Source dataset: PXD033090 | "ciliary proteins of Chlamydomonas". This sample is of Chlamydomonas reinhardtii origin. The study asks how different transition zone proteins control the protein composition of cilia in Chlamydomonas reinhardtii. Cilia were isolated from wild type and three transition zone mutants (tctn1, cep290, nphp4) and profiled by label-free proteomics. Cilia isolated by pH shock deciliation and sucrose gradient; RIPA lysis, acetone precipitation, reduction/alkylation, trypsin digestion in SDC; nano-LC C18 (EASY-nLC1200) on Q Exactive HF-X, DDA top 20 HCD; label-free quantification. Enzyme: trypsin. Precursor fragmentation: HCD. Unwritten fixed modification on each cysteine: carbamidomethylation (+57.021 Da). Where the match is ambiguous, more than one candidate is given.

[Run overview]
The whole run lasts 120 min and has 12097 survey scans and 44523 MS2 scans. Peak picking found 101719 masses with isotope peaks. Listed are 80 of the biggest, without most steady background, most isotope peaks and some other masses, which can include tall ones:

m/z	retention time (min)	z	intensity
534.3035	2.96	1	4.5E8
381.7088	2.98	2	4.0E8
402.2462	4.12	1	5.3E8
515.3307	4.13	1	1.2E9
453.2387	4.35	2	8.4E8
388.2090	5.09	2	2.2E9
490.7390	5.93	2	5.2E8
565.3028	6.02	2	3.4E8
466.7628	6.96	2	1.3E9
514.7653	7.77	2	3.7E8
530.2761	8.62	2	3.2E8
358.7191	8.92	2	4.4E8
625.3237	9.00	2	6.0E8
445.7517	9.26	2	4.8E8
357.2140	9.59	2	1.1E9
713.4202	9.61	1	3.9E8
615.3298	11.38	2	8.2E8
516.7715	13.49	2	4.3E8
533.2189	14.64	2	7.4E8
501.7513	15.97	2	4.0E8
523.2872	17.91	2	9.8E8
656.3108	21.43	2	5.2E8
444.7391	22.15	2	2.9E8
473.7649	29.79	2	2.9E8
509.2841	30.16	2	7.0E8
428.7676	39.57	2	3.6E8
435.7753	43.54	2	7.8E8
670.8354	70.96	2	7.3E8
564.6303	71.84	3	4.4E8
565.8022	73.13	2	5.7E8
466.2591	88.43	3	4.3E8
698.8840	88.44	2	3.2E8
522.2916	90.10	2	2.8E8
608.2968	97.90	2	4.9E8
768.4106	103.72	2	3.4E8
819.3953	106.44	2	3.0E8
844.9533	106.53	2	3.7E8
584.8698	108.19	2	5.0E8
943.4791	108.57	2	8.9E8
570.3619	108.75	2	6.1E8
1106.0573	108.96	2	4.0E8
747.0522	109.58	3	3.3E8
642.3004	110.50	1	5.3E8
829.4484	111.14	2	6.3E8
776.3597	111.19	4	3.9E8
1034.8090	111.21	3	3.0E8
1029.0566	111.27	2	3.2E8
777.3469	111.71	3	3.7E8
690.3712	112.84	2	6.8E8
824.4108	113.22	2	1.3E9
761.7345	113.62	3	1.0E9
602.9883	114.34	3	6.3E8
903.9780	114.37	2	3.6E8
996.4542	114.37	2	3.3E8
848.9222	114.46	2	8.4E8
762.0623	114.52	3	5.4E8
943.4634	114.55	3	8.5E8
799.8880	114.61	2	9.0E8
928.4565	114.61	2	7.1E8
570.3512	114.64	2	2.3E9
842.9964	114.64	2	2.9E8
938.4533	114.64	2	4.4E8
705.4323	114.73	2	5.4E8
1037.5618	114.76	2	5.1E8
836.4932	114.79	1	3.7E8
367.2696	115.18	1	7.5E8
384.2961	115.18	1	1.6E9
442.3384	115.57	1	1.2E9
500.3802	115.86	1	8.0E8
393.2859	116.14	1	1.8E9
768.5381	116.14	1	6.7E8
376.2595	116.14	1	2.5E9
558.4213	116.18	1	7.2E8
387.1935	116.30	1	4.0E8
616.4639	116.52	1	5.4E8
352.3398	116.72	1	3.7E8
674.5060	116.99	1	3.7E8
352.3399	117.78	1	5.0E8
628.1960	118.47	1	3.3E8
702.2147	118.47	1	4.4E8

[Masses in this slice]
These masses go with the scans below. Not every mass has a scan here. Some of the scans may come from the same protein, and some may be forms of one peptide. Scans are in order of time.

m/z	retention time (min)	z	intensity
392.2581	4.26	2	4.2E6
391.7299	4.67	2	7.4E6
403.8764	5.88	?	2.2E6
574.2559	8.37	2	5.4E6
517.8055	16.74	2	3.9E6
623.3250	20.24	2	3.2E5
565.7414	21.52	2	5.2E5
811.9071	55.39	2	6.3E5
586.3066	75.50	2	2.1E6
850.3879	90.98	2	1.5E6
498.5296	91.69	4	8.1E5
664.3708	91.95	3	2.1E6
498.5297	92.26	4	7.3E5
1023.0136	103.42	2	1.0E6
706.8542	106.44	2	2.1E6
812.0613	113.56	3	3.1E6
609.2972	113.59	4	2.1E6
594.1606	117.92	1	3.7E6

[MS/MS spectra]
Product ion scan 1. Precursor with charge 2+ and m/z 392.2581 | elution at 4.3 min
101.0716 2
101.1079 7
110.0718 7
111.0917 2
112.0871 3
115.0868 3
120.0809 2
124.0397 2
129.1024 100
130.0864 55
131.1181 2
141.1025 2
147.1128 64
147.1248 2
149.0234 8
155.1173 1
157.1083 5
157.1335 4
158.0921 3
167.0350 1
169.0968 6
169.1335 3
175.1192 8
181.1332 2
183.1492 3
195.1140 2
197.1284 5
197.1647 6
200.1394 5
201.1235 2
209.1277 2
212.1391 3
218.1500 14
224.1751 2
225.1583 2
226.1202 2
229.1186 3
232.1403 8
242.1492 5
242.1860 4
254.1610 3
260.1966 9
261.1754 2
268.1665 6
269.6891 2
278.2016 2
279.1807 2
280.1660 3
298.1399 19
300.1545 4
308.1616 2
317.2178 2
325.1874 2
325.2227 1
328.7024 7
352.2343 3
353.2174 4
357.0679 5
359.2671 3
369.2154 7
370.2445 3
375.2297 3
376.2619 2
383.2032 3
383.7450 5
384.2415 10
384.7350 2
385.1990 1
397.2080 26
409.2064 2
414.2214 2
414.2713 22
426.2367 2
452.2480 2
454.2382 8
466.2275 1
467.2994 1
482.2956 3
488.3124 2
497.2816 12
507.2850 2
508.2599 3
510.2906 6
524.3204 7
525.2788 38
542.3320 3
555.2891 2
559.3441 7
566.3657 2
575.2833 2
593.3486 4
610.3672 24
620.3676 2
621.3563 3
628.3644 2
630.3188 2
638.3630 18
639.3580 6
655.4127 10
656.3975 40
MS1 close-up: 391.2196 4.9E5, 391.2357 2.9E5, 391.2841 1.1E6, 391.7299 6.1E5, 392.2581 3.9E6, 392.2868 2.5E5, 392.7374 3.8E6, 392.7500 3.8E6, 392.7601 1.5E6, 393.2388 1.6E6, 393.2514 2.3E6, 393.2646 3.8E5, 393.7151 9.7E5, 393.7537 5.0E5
Marked peaks: y1 +K at 147.1128; y2 +A at 218.1500; y3 +V at 317.2178; y4 +P at 414.2713; y5 +Q at 542.3320; y6 +L at 655.4127; b2 +KL at 242.1860; b3 +Q at 370.2445; b4 +P at 467.2994; b5 +V at 566.3657; y1-H2O at 129.1024; y1-NH3 at 130.0864; y2-H2O at 200.1394; y2-NH3 at 201.1235; b2-H2O at 224.1751; b2-NH3 at 225.1583; b3-H2O at 352.2343; b3-NH3 at 353.2174; a1 at 101.1079; precursor-NH3 2+ at 383.7450; internal PVA at 268.1665; internal QPV at 325.1874; imm(Q) at 101.0716
Candidates: {"KLQPVAK": "almost certain, 99%"}
Source protein: Protein kinase domain-containing protein (CHLRE_12g511850v5, A0A2K3D2I5)
Probably co-isolated: RPEAALK (2+, m/z 392.74): b2 at 254.1610; y2 at 260.1966; b3 at 383.2032; b4 at 454.2382; b5 at 525.2788; y6 at 628.3644; b6 at 638.3630

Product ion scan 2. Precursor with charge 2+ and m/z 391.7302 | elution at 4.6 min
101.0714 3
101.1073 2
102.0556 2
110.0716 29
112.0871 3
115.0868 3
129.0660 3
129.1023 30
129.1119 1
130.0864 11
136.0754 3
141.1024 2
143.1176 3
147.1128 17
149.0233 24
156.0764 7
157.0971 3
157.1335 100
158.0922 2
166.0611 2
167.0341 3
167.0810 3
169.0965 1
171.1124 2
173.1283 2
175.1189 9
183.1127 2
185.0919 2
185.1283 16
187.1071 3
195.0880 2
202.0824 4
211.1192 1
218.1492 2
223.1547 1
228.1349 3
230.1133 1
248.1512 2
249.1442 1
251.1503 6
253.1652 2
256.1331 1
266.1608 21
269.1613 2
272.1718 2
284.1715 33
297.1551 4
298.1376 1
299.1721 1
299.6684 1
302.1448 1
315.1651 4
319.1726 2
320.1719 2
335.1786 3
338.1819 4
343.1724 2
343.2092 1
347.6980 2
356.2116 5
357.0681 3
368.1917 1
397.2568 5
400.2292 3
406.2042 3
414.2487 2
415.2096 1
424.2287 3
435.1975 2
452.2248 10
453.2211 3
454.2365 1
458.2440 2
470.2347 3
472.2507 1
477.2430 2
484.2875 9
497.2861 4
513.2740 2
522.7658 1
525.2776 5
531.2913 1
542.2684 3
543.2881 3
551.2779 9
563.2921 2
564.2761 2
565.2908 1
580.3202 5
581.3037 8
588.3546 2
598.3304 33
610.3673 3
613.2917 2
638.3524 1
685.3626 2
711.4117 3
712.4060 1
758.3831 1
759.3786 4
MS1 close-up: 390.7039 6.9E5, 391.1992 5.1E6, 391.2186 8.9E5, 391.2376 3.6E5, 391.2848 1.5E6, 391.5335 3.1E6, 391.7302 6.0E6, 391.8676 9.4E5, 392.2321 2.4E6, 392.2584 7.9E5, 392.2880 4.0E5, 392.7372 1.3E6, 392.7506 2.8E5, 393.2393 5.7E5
Marked peaks: y1 +K at 147.1128; y2 +H at 284.1715; y3 +I at 397.2568; y4 +S at 484.2875; y5 +N at 598.3304; y5 2+ at 299.6684; y6 +L at 711.4117; y6 2+ at 356.2116; b2 +AL at 185.1283; b3 +N at 299.1721; y1-H2O at 129.1023; y1-NH3 at 130.0864; y2-H2O at 266.1608; y5-H2O at 580.3202; y5-NH3 at 581.3037; y6-NH3 2+ at 347.6980; b4-H2O at 368.1917; a2 at 157.1335; internal NS at 202.0824; internal IH-CO at 223.1547; internal LN at 228.1349; internal IH at 251.1503; internal LNS-H2O at 297.1551; internal LNS at 315.1651; internal SIH-H2O at 320.1719; internal SIH at 338.1819; internal NSIH at 452.2248; imm(K) at 101.1073; imm(H) at 110.0716
Candidates: {"ALNSIHK": "almost certain, 99%"}
Source protein: Protein kinase domain-containing protein (CHLRE_12g511850v5, A0A2K3D2I5)
Probably co-isolated: AGERPPSASGSR (3+, m/z 391.20): b2 at 129.0660; y1 at 175.1189; y3 at 319.1726; y4 at 406.2042; y5 at 477.2430; y6 at 564.2761; y8 at 758.3831

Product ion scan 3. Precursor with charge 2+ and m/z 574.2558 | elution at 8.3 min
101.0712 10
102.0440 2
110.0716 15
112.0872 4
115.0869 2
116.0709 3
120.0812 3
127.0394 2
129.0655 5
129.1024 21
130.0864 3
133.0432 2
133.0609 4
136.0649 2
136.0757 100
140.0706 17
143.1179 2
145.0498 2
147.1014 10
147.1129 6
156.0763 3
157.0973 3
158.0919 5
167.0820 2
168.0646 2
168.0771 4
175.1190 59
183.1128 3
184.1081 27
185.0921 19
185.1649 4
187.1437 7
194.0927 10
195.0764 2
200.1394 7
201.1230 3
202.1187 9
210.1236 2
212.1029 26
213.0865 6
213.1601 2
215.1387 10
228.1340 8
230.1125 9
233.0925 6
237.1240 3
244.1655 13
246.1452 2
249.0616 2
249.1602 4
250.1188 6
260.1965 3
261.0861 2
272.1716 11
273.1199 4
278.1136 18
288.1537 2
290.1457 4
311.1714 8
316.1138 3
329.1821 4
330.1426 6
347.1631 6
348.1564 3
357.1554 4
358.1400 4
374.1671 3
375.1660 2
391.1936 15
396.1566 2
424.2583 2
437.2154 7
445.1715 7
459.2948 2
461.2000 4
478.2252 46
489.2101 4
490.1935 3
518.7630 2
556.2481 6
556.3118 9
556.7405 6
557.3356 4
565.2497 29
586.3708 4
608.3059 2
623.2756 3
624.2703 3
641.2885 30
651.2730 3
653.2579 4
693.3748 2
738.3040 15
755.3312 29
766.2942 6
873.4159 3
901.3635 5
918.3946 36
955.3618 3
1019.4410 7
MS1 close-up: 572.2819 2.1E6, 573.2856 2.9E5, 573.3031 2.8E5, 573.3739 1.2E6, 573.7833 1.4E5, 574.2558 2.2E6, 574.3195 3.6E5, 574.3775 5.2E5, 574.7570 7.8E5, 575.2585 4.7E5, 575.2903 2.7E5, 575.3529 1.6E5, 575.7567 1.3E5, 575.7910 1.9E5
Marked peaks: y1 +R at 175.1190; y2 +D at 290.1457; y3 +T at 391.1936; y4 +S at 478.2252; y5 +Y at 641.2885; y6 +N at 755.3312; y7 +Y at 918.3946; y8 +T at 1019.4410; b2 +QT at 230.1125; y1-NH3 at 158.0919; y2-NH3 at 273.1199; y3-NH3 at 374.1671; y4-NH3 at 461.2000; y5-H2O at 623.2756; y6-NH3 at 738.3040; y7-NH3 at 901.3635; b2-H2O at 212.1029; b2-NH3 at 213.0865; b3-H2O at 375.1660; b4-H2O at 489.2101; b4-NH3 at 490.1935; b5-NH3 at 653.2579; a1 at 101.0712; a2 at 202.1187; precursor-H2O 2+ at 565.2497; internal YN-CO at 250.1188; internal YN at 278.1136; imm(R-NH3) at 112.0872; imm(Y) at 136.0757
Candidates: {"QTYNYSTDR": "almost certain, 99%"}
Source protein: Protein kinase domain-containing protein (CHLRE_12g511850v5, A0A2K3D2I5)

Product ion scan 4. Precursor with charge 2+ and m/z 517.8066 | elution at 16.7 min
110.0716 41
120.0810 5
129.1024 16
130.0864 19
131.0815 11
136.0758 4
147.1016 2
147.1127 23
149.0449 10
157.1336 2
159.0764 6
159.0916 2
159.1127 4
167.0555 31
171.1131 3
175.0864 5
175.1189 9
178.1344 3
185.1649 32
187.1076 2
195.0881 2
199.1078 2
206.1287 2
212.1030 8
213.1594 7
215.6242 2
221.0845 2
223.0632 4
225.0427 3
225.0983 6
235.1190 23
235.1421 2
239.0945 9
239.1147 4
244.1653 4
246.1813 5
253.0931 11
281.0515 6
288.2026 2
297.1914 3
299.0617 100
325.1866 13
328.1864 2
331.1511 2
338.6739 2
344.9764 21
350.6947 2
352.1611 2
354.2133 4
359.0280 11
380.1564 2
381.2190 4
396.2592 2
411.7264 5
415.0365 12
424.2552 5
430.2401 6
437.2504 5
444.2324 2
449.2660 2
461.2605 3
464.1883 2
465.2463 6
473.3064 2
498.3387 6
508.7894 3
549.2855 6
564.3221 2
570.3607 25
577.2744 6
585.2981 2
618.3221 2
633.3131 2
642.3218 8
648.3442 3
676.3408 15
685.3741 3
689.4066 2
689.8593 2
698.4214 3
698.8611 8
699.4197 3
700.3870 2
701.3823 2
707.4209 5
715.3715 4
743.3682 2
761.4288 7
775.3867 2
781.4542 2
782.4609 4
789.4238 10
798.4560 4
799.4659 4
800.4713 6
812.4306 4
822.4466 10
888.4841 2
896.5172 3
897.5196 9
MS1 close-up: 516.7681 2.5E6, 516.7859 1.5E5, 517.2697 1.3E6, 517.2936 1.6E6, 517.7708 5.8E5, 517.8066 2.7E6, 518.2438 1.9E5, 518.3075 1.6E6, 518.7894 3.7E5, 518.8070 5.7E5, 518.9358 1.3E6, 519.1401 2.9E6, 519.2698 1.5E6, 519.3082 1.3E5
Marked peaks: y1 +K at 147.1127; y2 +V at 246.1813; y4 +NI at 473.3064; y5 +P at 570.3607; y6 +H at 707.4209; y6 2+ at 354.2133; y7 +D at 822.4466; y7 2+ at 411.7264; y8 2+ +V at 461.2605; b2 +LV at 213.1594; b3 +D at 328.1864; b4 +H at 465.2463; b6 +PN at 676.3408; b6 2+ at 338.6739; b7 +I at 789.4238; y1-H2O at 129.1024; y1-NH3 at 130.0864; a2 at 185.1649; a4 at 437.2504; a6 at 648.3442; a7 at 761.4288; internal PNI at 325.1866; internal VDH at 352.1611; internal PNIV at 424.2552; internal DHPN at 464.1883; imm(H) at 110.0716
Candidates: {"LVDHPNIVK": "almost certain, 99%"}
Source protein: Protein kinase domain-containing protein (CHLRE_12g511850v5, A0A2K3D2I5)
Probably co-isolated: HPTAEPLLR (2+, m/z 517.29): y1 at 175.1189; b2 at 235.1190; y2 at 288.2026; y4 at 498.3387; y6 at 698.4214; y7 at 799.4659; y8 at 896.5172

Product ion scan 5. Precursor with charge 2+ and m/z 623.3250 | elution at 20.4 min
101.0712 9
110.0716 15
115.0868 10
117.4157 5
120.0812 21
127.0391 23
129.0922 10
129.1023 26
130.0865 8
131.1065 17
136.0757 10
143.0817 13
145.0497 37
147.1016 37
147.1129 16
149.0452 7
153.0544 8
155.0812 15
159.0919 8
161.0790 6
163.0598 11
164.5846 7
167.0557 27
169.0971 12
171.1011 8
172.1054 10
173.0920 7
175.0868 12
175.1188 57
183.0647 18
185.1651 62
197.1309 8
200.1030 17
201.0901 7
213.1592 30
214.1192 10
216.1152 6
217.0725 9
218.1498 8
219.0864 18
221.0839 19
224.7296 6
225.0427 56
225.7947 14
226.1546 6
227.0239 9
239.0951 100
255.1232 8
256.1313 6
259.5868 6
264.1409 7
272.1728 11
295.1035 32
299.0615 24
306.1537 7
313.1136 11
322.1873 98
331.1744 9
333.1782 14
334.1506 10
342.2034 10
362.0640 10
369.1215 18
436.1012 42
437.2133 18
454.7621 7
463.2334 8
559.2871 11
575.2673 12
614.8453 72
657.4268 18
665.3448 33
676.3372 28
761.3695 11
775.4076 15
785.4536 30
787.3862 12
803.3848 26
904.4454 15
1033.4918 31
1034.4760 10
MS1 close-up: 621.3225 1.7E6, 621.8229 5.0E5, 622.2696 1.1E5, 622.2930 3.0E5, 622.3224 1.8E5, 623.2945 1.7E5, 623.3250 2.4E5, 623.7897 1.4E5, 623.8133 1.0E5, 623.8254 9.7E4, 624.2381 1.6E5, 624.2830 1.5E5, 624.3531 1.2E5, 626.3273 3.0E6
Marked peaks: y1 +R at 175.1188; y8 at 676.3372; y9 +V at 775.4076; y10 +E at 904.4454; y11 +E at 1033.4918; b2 +LV at 213.1592; b3 +E at 342.2034; a2 at 185.1651
Candidates: {"LVEEVSSGGGGVR": "more likely than not, 70%"}
Source protein: Katanin p60 ATPase-containing subunit A-like 2 (KATNAL2, A0A2K3DAW0), if the peptide is right

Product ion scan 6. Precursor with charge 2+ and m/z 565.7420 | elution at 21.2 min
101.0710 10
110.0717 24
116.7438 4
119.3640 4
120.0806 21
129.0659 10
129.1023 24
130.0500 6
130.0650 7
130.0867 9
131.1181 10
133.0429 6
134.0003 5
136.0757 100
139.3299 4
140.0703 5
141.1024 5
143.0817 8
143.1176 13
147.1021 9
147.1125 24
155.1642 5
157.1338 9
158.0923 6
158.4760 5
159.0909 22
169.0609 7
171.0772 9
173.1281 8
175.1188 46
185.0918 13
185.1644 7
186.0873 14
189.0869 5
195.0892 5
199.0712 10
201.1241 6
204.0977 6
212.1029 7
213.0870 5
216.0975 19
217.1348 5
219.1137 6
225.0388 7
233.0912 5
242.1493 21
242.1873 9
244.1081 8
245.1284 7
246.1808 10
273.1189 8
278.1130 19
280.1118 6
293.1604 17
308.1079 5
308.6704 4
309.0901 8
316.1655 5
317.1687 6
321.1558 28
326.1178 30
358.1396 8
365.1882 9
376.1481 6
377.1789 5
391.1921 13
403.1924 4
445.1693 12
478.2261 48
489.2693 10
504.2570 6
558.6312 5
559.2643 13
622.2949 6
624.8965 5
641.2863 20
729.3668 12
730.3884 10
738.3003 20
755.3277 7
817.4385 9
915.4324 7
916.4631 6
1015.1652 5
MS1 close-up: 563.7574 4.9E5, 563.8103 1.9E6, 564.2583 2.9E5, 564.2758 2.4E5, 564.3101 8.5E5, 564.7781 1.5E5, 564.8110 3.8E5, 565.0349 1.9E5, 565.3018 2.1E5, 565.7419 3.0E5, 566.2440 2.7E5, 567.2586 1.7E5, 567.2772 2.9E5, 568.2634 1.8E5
Relative to scan 3, the neutral mass is about 17.03 Da lighter. The peaks in common include scan 3's y1, y3, y4, y5 and y6. Moved by the same mass: that scan's b2 to 213.0870.
Marked peaks: y1 +R at 175.1188; y3 +TD at 391.1921; y4 +S at 478.2261; y5 +Y at 641.2863; y6 +N at 755.3277; b2 +[-17.0265]-QT at 213.0870; b3 +Y at 376.1481; y1-NH3 at 158.0923; y2-NH3 at 273.1189; y6-NH3 at 738.3003; b3-H2O at 358.1396; a2 at 185.0918; imm(Q) at 101.0710; imm(Y) at 136.0757
Candidates: {"[-17.0265]-QTYNYSTDR": "almost certain, 99%"}
Source protein: Protein kinase domain-containing protein (CHLRE_12g511850v5, A0A2K3D2I5)

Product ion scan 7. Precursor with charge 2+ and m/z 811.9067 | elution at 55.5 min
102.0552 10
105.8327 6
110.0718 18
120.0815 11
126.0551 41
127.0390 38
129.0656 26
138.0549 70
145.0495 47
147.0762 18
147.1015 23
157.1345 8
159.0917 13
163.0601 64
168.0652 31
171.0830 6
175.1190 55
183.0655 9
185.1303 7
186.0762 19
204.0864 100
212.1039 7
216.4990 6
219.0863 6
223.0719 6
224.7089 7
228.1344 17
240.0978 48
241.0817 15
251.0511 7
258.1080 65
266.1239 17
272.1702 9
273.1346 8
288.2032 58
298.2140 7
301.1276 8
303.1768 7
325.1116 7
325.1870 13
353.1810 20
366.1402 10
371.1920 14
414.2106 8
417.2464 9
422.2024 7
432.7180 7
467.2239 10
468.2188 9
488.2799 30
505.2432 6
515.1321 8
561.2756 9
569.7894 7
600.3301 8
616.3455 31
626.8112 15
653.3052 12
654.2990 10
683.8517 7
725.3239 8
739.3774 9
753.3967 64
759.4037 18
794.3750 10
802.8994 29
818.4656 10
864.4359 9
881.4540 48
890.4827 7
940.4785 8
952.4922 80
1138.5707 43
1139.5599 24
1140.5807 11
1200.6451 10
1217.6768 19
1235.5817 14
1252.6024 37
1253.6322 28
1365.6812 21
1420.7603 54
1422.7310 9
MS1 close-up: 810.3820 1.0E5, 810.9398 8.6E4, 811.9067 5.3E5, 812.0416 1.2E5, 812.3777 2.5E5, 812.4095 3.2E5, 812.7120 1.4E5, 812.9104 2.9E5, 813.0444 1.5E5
Marked peaks: y1 +R at 175.1190; y2 +L at 288.2032; y3 +E at 417.2464; y4 +A at 488.2799; y5 +Q at 616.3455; y6 +H at 753.3967; y7 +Q at 881.4540; y8 +A at 952.4922; y9 +W at 1138.5707; y9 2+ at 569.7894; y10 +N at 1252.6024; y10 2+ at 626.8112; y11 +L at 1365.6812; b2 +EQ at 258.1080; b3 +L at 371.1920; y7-NH3 at 864.4359; y7-NH3 2+ at 432.7180; y9-NH3 2+ at 561.2756; y10-NH3 at 1235.5817; b2-H2O at 240.0978; b2-NH3 at 241.0817; b3-H2O at 353.1810; b4-H2O at 467.2239; b5-H2O at 653.3052; b6-NH3 at 725.3239; a1 at 102.0552; precursor-H2O 2+ at 802.8994; internal LN at 228.1344; internal QH at 266.1239; internal NW-CO at 273.1346; internal NW at 301.1276; internal LNW at 414.2106; imm(H) at 110.0718; imm(W) at 159.0917
Candidates: {"EQLNWAQHQAELR": "almost certain, 99%"}
Source protein: Uncharacterized protein (CHLRE_09g392106v5, A0A2K3DDF5)

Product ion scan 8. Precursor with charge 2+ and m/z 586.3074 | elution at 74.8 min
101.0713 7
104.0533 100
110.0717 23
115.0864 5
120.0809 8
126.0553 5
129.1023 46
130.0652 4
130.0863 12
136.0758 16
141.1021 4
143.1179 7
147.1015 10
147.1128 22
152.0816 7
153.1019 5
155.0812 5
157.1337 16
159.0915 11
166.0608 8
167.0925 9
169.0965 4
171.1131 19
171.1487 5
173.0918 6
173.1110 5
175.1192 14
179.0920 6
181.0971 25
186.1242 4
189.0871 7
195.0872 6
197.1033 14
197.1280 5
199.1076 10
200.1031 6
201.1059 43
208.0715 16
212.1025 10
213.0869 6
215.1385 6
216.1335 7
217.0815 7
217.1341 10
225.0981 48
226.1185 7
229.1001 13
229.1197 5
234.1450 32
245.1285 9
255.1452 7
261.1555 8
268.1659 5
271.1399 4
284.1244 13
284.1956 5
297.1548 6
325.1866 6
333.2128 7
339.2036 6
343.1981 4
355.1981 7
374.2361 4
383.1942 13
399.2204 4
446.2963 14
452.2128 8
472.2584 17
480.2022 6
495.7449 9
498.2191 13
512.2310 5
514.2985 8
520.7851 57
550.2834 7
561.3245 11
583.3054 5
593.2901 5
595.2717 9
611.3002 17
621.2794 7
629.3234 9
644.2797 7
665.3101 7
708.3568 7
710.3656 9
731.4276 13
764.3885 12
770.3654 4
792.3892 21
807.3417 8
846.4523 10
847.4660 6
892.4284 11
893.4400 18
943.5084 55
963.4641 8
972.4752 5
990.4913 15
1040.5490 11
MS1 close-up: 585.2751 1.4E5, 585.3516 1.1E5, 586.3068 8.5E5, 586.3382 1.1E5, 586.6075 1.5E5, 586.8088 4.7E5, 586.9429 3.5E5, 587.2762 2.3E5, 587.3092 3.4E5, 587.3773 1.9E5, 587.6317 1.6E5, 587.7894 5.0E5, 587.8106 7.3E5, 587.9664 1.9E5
Marked peaks: y1 +K at 147.1128; y2 +S at 234.1450; y3 +V at 333.2128; y4 +L at 446.2963; y5 +D at 561.3245; y7 +AV at 731.4276; y8 +D at 846.4523; y9 +P at 943.5084; y9 2+ at 472.2584; y10 2+ +P at 520.7851; b2 +MP at 229.1001; y1-H2O at 129.1023; y1-NH3 at 130.0863; y2-H2O at 216.1335; a2 at 201.1059; internal PDA at 284.1244; internal PDAV at 383.1942; internal AVDL at 399.2204; internal PDAVD at 498.2191; internal PPDAVD at 595.2717; internal PDAVDL at 611.3002; imm(M) at 104.0533
Candidates: {"MPPDAVDLVSK": "almost certain, 99%"}
Source protein: Protein kinase domain-containing protein (CHLRE_12g511850v5, A0A2K3D2I5)

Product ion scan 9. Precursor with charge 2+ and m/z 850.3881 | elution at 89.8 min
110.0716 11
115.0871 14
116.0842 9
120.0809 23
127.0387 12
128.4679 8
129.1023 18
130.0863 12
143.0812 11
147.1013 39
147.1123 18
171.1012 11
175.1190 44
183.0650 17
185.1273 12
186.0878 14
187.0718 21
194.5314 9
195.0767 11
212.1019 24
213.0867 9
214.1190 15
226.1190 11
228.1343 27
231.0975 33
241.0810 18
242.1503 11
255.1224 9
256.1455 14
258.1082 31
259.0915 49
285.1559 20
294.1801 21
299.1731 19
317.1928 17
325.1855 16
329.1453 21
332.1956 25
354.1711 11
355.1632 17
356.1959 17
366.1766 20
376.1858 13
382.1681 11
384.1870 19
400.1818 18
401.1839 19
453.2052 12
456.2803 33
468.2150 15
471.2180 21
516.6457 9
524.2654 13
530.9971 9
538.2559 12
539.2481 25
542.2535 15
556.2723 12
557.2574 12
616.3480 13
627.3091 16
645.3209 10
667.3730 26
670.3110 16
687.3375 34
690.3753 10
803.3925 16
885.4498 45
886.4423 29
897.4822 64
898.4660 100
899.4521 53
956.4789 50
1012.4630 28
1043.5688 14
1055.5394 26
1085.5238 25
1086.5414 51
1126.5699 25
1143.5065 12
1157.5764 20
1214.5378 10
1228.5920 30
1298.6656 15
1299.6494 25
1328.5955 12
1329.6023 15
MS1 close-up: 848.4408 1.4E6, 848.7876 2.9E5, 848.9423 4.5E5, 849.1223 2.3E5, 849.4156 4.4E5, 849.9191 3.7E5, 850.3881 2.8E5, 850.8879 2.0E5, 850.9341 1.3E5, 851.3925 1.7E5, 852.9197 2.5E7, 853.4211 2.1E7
Marked peaks: y1 +K at 147.1123; y2 +F at 294.1801; y4 +TE at 524.2654; y5 +Y at 687.3375; y8 +NPN at 1012.4630; y9 +M at 1143.5065; y10 +A at 1214.5378; y11 +N at 1328.5955; b2 +EE at 259.0915; b5 +INA at 557.2574; y1-H2O at 129.1023; y1-NH3 at 130.0863; y5-NH3 at 670.3110; b2-H2O at 241.0810; b3-H2O at 354.1711; b4-H2O at 468.2150; b5-H2O at 539.2481; a2 at 231.0975; imm(F) at 120.0809; y11 isotope at 1329.6023
Candidates: {"EEINAMNPNYTEFK": "almost certain, 99%"}
Source protein: Protein kinase domain-containing protein (CHLRE_12g511850v5, A0A2K3D2I5)
Probably co-isolated: DAAAAAAAGMPLPTANER (2+, m/z 849.42): y1 at 175.1190; b2 at 187.0718; b3 at 258.1082; b4 at 329.1453; b5 at 400.1818; b6 at 471.2180; b7 at 542.2535

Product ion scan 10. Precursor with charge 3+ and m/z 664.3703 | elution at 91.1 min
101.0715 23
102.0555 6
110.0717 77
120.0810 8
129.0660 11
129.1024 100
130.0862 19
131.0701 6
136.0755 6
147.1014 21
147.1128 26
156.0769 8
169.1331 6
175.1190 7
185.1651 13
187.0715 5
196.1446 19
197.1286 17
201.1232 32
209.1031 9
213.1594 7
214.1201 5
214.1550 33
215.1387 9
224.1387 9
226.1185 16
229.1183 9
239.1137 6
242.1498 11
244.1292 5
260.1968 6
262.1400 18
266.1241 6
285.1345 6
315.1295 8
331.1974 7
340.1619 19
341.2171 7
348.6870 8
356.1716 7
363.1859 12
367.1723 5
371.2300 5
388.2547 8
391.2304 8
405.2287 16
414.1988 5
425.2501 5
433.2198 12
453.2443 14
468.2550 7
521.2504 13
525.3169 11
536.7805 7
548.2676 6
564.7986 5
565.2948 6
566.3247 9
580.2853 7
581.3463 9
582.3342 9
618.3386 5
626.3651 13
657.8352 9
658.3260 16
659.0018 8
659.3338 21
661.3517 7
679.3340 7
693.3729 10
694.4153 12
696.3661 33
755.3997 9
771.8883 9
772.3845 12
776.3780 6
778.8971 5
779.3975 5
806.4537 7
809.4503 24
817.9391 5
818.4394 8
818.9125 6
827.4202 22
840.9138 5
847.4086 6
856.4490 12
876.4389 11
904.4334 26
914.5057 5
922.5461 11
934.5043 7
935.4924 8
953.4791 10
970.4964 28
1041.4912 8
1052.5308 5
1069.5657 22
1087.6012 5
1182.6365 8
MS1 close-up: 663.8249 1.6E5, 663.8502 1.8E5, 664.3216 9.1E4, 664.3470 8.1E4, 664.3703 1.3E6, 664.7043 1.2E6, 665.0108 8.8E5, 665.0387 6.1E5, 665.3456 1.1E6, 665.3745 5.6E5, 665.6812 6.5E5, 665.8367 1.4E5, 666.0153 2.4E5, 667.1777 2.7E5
Marked peaks: y1 +K at 147.1128; y2 +L at 260.1968; y3 +Q at 388.2547; y4 +H at 525.3169; y5 +T at 626.3651; y6 +E at 755.3997; y7 +T at 856.4490; y8 +N at 970.4964; y9 +V at 1069.5657; y10 +L at 1182.6365; y14 2+ at 817.9391; b2 +DI at 229.1183; b6 at 696.3661; b6 2+ at 348.6870; b7 +L at 809.4503; b7 2+ at 405.2287; b8 +L at 922.5461; y1-H2O at 129.1024; y1-NH3 at 130.0862; y3-NH3 at 371.2300; y8-NH3 at 953.4791; y9-NH3 at 1052.5308; b5-NH3 at 565.2948; b6-NH3 at 679.3340; a2 at 201.1232; internal PQN at 340.1619; internal NLL at 341.2171; internal THQ at 367.1723; internal PQNL at 453.2443; internal KPQN at 468.2550; imm(Q) at 101.0715; imm(E) at 102.0555; imm(H) at 110.0717; y14 2+ isotope at 818.4394
Candidates: {"DIKPQNLLVNTETHQLK": "almost certain, 99%"}
Source protein: Protein kinase domain-containing protein (CHLRE_12g511850v5, A0A2K3D2I5)
Probably co-isolated: QIAHFLLEHGADINATDK (3+, m/z 665.01): b2 at 242.1498; y2 at 262.1400; y3 at 363.1859; y5 at 548.2676; y6 at 661.3517; y7 at 776.3780; y9 at 904.4334; y10 at 1041.4912

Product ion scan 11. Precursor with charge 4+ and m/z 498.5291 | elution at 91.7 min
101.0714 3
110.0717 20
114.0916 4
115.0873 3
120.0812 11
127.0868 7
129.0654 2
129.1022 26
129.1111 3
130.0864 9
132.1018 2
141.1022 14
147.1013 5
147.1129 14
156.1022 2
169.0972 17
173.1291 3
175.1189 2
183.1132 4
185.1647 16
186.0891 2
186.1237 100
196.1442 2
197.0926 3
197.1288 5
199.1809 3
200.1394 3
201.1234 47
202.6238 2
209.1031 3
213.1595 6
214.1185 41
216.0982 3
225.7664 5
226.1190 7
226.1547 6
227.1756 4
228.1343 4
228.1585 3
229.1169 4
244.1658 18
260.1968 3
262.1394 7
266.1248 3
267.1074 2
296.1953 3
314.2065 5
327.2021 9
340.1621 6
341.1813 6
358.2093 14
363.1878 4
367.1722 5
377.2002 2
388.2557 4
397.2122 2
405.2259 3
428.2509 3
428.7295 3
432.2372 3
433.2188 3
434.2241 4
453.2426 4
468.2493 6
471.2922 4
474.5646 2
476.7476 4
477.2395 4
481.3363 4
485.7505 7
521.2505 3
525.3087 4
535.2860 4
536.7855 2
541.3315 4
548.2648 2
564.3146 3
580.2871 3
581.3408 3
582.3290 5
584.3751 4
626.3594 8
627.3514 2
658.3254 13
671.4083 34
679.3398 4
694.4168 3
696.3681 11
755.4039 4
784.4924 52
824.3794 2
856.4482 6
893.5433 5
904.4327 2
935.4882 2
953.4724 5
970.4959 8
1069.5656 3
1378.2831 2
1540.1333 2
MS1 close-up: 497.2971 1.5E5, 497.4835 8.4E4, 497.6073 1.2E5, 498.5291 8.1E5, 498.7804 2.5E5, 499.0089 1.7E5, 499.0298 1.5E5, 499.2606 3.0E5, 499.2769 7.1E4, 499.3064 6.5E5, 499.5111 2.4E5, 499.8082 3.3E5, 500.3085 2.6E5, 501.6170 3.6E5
Same neutral mass as scan 10, in a different charge state. Shared peaks include that scan's y2, y3, y4, y5, y6, y7, y8 and y9.
Marked peaks: y1 +K at 147.1129; y2 +L at 260.1968; y3 +Q at 388.2557; y4 +H at 525.3087; y5 +T at 626.3594; y6 +E at 755.4039; y7 +T at 856.4482; y7 2+ at 428.7295; y8 +N at 970.4959; y8 2+ at 485.7505; y9 +V at 1069.5656; y9 2+ at 535.2860; b2 +DI at 229.1169; b5 +KPQ at 582.3290; b6 +N at 696.3681; b7 2+ +L at 405.2259; y1-H2O at 129.1022; y1-NH3 at 130.0864; y8-NH3 at 953.4724; y8-H2O 2+ at 476.7476; y8-NH3 2+ at 477.2395; b5-H2O at 564.3146; b6-NH3 at 679.3398; a2 at 201.1234; internal PQN at 340.1621; internal THQ at 367.1722; internal LVNT at 428.2509; internal PQNL at 453.2426; imm(Q) at 101.0714; imm(H) at 110.0717
Candidates: {"DIKPQNLLVNTETHQLK": "almost certain, 99%"}
Source protein: Protein kinase domain-containing protein (CHLRE_12g511850v5, A0A2K3D2I5)
Probably co-isolated: NVISLLNPK (2+, m/z 499.31): b2 at 214.1185; y2 at 244.1658; b3 at 327.2021; y3 at 358.2093; y4 at 471.2922; y5 at 584.3751; y6 at 671.4083; y7 at 784.4924

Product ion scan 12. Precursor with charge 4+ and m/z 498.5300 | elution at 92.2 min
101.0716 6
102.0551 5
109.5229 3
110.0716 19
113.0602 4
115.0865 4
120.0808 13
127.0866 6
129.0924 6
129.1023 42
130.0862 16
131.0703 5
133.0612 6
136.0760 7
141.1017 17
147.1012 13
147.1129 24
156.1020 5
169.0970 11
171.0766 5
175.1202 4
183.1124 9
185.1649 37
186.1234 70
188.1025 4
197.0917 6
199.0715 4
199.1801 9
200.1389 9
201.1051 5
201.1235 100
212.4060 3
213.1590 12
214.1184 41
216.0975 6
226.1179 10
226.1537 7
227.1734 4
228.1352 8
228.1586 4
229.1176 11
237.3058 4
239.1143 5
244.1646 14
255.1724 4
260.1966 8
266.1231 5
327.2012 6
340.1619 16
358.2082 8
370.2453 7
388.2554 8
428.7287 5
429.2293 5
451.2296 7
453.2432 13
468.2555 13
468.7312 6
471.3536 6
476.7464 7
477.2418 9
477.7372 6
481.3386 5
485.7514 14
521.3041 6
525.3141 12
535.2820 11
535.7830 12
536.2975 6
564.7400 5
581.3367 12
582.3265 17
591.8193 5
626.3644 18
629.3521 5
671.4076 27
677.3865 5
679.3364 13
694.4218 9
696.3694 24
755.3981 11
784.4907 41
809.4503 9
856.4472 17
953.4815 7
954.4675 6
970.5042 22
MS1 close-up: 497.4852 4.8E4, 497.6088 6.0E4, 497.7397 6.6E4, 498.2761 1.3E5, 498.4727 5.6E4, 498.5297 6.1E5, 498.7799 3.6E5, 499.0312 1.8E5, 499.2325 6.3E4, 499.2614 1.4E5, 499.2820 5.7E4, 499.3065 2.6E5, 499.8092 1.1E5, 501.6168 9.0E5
The same neutral mass as scan 10, at another charge. The peaks in common include that scan's y1, y2, y3, y4, y5, y6, y7 and y8.
Marked peaks: y1 +K at 147.1129; y2 +L at 260.1966; y3 +Q at 388.2554; y4 +H at 525.3141; y5 +T at 626.3644; y6 +E at 755.3981; y7 +T at 856.4472; y7 2+ at 428.7287; y8 +N at 970.5042; y8 2+ at 485.7514; y9 2+ +V at 535.2820; y10 2+ +L at 591.8193; b2 +DI at 229.1176; b5 +KPQ at 582.3265; b6 +N at 696.3694; b7 +L at 809.4503; y1-H2O at 129.1023; y1-NH3 at 130.0862; y3-H2O at 370.2453; y8-NH3 at 953.4815; y8-H2O 2+ at 476.7464; y8-NH3 2+ at 477.2418; b6-NH3 at 679.3364; a2 at 201.1235; internal PQN at 340.1619; internal PQNL at 453.2432; internal KPQN at 468.2555; imm(Q) at 101.0716; imm(E) at 102.0551; imm(H) at 110.0716; y7 2+ isotope at 429.2293; y9 2+ isotope at 535.7830
Candidates: {"DIKPQNLLVNTETHQLK": "almost certain, 99%"}
Source protein: Protein kinase domain-containing protein (CHLRE_12g511850v5, A0A2K3D2I5)
Probably co-isolated: NVISLLNPK (2+, m/z 499.31): b2 at 214.1184; y2 at 244.1646; b3 at 327.2012; y3 at 358.2082; y6 at 671.4076; y7 at 784.4907

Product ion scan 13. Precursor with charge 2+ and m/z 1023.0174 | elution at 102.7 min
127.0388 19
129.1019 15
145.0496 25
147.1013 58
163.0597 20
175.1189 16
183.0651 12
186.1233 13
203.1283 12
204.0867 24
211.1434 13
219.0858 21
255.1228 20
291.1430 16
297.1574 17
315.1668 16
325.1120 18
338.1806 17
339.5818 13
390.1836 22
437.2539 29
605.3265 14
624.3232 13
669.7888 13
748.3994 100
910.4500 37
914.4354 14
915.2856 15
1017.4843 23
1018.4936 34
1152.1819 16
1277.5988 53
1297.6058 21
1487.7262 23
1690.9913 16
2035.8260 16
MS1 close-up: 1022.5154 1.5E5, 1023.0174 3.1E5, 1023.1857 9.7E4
Marked peaks: none
Candidates: no confident match

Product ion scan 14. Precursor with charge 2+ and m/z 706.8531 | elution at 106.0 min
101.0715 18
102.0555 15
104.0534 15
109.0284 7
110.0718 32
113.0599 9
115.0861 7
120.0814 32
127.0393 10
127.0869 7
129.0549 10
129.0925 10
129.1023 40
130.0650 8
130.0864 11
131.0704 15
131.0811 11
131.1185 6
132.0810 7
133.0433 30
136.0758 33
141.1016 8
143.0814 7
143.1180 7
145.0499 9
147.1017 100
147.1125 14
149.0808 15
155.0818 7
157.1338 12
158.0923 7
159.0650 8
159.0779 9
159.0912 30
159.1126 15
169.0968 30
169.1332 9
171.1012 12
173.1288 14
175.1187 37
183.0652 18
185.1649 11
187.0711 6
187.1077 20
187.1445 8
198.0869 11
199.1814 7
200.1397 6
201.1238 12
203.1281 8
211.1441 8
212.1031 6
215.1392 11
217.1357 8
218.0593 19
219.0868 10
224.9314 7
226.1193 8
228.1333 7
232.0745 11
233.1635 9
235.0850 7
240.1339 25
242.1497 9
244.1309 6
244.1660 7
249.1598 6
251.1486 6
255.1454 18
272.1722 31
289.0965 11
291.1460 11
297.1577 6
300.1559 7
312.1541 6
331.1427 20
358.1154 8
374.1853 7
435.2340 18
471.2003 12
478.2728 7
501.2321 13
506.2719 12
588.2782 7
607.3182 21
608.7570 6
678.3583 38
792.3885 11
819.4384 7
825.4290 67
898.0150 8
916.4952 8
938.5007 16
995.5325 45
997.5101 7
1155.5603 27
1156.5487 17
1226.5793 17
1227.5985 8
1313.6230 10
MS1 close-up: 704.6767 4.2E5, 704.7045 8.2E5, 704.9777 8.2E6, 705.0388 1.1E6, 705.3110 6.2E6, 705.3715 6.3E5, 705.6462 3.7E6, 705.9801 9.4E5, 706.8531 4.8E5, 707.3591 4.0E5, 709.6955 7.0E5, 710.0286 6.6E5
Marked peaks: y1 +R at 175.1187; y2 +P at 272.1722; y3 +Y at 435.2340; y4 +A at 506.2719; y5 +T at 607.3182; y6 +A at 678.3583; y7 +F at 825.4290; y8 +L at 938.5007; y9 +G at 995.5325; y10 +C at 1155.5603; y11 +A at 1226.5793; y12 +S at 1313.6230; b2 +VS at 187.1077; b6 at 588.2782; y1-NH3 at 158.0923; y2-NH3 at 255.1454; b2-H2O at 169.0968; b3-H2O at 240.1339; a2 at 159.1126; internal ATA-H2O at 226.1193; internal ATA at 244.1309; internal ACG at 289.0965; internal CGL at 331.1427; imm(F) at 120.0814; imm(C(cam)) at 133.0433; imm(Y) at 136.0758
Candidates: {"VSACGLFATAYPR": "almost certain, 99%"}
Source protein: Phosphatase PP2A regulatory subunit A/Splicing factor 3B subunit 1-like HEAT repeat domain-containing protein (CHLRE_11g477300v5, A0A2K3D8G0)

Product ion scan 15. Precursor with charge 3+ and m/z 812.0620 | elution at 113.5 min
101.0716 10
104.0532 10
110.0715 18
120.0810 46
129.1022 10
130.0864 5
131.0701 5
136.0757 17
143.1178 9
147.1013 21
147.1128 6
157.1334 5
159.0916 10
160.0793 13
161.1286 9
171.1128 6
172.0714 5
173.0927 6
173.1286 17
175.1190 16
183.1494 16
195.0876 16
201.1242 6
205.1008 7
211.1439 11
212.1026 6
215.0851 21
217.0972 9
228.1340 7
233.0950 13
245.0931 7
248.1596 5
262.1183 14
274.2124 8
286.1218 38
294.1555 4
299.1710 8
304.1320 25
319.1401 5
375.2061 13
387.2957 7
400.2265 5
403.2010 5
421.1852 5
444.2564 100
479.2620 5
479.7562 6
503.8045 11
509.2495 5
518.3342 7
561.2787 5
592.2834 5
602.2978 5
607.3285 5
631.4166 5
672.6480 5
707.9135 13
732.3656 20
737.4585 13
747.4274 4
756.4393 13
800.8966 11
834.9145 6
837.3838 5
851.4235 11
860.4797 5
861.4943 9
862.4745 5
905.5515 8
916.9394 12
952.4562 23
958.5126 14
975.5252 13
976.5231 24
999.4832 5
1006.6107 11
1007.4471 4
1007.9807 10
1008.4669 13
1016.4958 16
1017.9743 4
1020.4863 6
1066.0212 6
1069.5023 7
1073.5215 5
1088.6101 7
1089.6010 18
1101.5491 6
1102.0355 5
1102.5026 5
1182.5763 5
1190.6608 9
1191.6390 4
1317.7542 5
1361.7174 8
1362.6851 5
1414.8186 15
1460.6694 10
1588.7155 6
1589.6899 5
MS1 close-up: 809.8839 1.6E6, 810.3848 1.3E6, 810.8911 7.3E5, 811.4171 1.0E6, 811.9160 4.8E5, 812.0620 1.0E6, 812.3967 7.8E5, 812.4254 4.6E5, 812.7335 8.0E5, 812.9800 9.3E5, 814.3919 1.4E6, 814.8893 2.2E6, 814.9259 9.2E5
Marked peaks: y1 +R at 175.1190; y4 +PAT at 444.2564; y8 2+ at 479.2620; y12 2+ at 732.3656; y13 2+ +H at 800.8966; y14 2+ +T at 851.4235; y15 2+ +M at 916.9394; y16 2+ +A at 952.4562; y17 2+ +Q at 1016.4958; y18 2+ +V at 1066.0212; y19 2+ +A at 1101.5491; b2 +MT at 233.0950; b3 +A at 304.1320; b4 +V at 403.2010; b6 +QA at 602.2978; y17-NH3 2+ at 1007.9807; b2-H2O at 215.0851; b3-H2O at 286.1218; b14-NH3 at 1589.6899; a2 at 205.1008; a4 at 375.2061; internal AV-CO at 143.1178; internal AV at 171.1128; internal TA at 173.0927; internal VQ at 228.1340; internal AVQ at 299.1710; imm(Q) at 101.0716; imm(M) at 104.0532; imm(H) at 110.0715; imm(F) at 120.0810
Candidates: {"MTAVQAMTHPFFDELRDPATR": "almost certain, 99%"}
Source protein: Protein kinase domain-containing protein (CHLRE_12g511850v5, A0A2K3D2I5)

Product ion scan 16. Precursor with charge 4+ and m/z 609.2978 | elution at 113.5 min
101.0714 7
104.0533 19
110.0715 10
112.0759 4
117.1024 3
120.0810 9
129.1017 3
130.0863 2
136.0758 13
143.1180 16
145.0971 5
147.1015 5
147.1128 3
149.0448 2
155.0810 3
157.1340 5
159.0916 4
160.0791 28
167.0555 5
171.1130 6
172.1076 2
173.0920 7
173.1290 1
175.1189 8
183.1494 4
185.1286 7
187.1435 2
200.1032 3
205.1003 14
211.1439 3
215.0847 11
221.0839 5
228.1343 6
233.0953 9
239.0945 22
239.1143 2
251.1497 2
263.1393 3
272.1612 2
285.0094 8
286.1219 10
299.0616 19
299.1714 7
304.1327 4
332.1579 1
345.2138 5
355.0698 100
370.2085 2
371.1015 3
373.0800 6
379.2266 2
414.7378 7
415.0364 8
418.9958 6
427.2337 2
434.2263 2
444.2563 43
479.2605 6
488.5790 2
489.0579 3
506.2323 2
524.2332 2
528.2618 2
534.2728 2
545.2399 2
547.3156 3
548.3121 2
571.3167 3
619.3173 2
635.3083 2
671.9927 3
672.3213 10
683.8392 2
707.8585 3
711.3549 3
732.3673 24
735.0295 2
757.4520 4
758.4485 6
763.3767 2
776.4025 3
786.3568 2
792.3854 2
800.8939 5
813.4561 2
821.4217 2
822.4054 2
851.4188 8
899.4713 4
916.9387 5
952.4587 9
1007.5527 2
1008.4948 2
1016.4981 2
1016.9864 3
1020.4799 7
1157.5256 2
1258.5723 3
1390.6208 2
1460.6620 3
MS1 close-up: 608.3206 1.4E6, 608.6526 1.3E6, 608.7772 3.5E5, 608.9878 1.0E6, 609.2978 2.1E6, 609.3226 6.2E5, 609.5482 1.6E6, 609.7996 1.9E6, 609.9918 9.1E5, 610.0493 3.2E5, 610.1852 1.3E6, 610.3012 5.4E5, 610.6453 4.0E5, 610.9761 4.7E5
Same neutral mass as scan 15, at another charge and at about the same time. Recurring here: scan 15's y4, y8 2+, y12 2+, y13 2+, y14 2+, y15 2+, y16 2+ and y17 2+.
Marked peaks: y1 +R at 175.1189; y4 +PAT at 444.2563; y7 2+ +LRD at 414.7378; y8 2+ +E at 479.2605; y11 2+ +FFD at 683.8392; y12 2+ +P at 732.3673; y12 3+ at 488.5790; y13 2+ +H at 800.8939; y13 3+ at 534.2728; y14 2+ +T at 851.4188; y15 2+ +M at 916.9387; y16 2+ +A at 952.4587; y16 3+ at 635.3083; y17 2+ +Q at 1016.4981; b2 +MT at 233.0953; b3 +A at 304.1327; y4-NH3 at 427.2337; y9-NH3 2+ at 528.2618; y13-NH3 2+ at 792.3854; b2-H2O at 215.0847; b3-H2O at 286.1219; a2 at 205.1003; internal TAV at 272.1612; internal AVQ at 299.1714; internal AVQA at 370.2085; imm(Q) at 101.0714; imm(M) at 104.0533; imm(H) at 110.0715; imm(F) at 120.0810
Candidates: {"MTAVQAMTHPFFDELRDPATR": "almost certain, 99%"}
Source protein: Protein kinase domain-containing protein (CHLRE_12g511850v5, A0A2K3D2I5)

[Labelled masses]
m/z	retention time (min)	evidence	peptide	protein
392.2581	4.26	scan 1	KLQPVAK	Protein kinase domain-containing protein (A0A2K3D2I5)
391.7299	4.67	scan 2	ALNSIHK	Protein kinase domain-containing protein (A0A2K3D2I5)
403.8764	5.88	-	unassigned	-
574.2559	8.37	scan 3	QTYNYSTDR	Protein kinase domain-containing protein (A0A2K3D2I5)
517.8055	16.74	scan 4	LVDHPNIVK	Protein kinase domain-containing protein (A0A2K3D2I5)
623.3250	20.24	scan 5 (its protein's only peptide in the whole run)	LVEEVSSGGGGVR (uncertain)	KATNAL2, if the peptide is right (rests on one peptide)
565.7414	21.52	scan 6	[-17.0265]-QTYNYSTDR	Protein kinase domain-containing protein (A0A2K3D2I5)
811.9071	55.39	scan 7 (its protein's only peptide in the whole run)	EQLNWAQHQAELR	Uncharacterized protein (A0A2K3DDF5) (rests on one peptide)
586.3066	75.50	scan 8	MPPDAVDLVSK	Protein kinase domain-containing protein (A0A2K3D2I5)
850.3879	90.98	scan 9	EEINAMNPNYTEFK	Protein kinase domain-containing protein (A0A2K3D2I5)
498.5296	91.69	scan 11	DIKPQNLLVNTETHQLK	Protein kinase domain-containing protein (A0A2K3D2I5)
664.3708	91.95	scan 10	DIKPQNLLVNTETHQLK	Protein kinase domain-containing protein (A0A2K3D2I5)
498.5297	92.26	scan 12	DIKPQNLLVNTETHQLK	Protein kinase domain-containing protein (A0A2K3D2I5)
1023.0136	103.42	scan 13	unassigned	-
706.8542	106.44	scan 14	VSACGLFATAYPR	Phosphatase PP2A regulatory subunit A/Splicing factor 3B subunit 1-like HEAT repeat domain-containing protein (A0A2K3D8G0)
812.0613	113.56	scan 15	MTAVQAMTHPFFDELRDPATR	Protein kinase domain-containing protein (A0A2K3D2I5)
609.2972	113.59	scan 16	MTAVQAMTHPFFDELRDPATR	Protein kinase domain-containing protein (A0A2K3D2I5)
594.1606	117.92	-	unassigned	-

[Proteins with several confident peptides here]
- Scans 1, 2, 3, 4, 6, 8, 9, 10, 11, 12, 15 and 16: 8 peptides of Protein kinase domain-containing protein (CHLRE_12g511850v5, A0A2K3D2I5). These scans cover residues 160-168, 211-219, 275-281, 288-304, 386-399, 416-426, 436-456 and 484-490 of its 492 residues.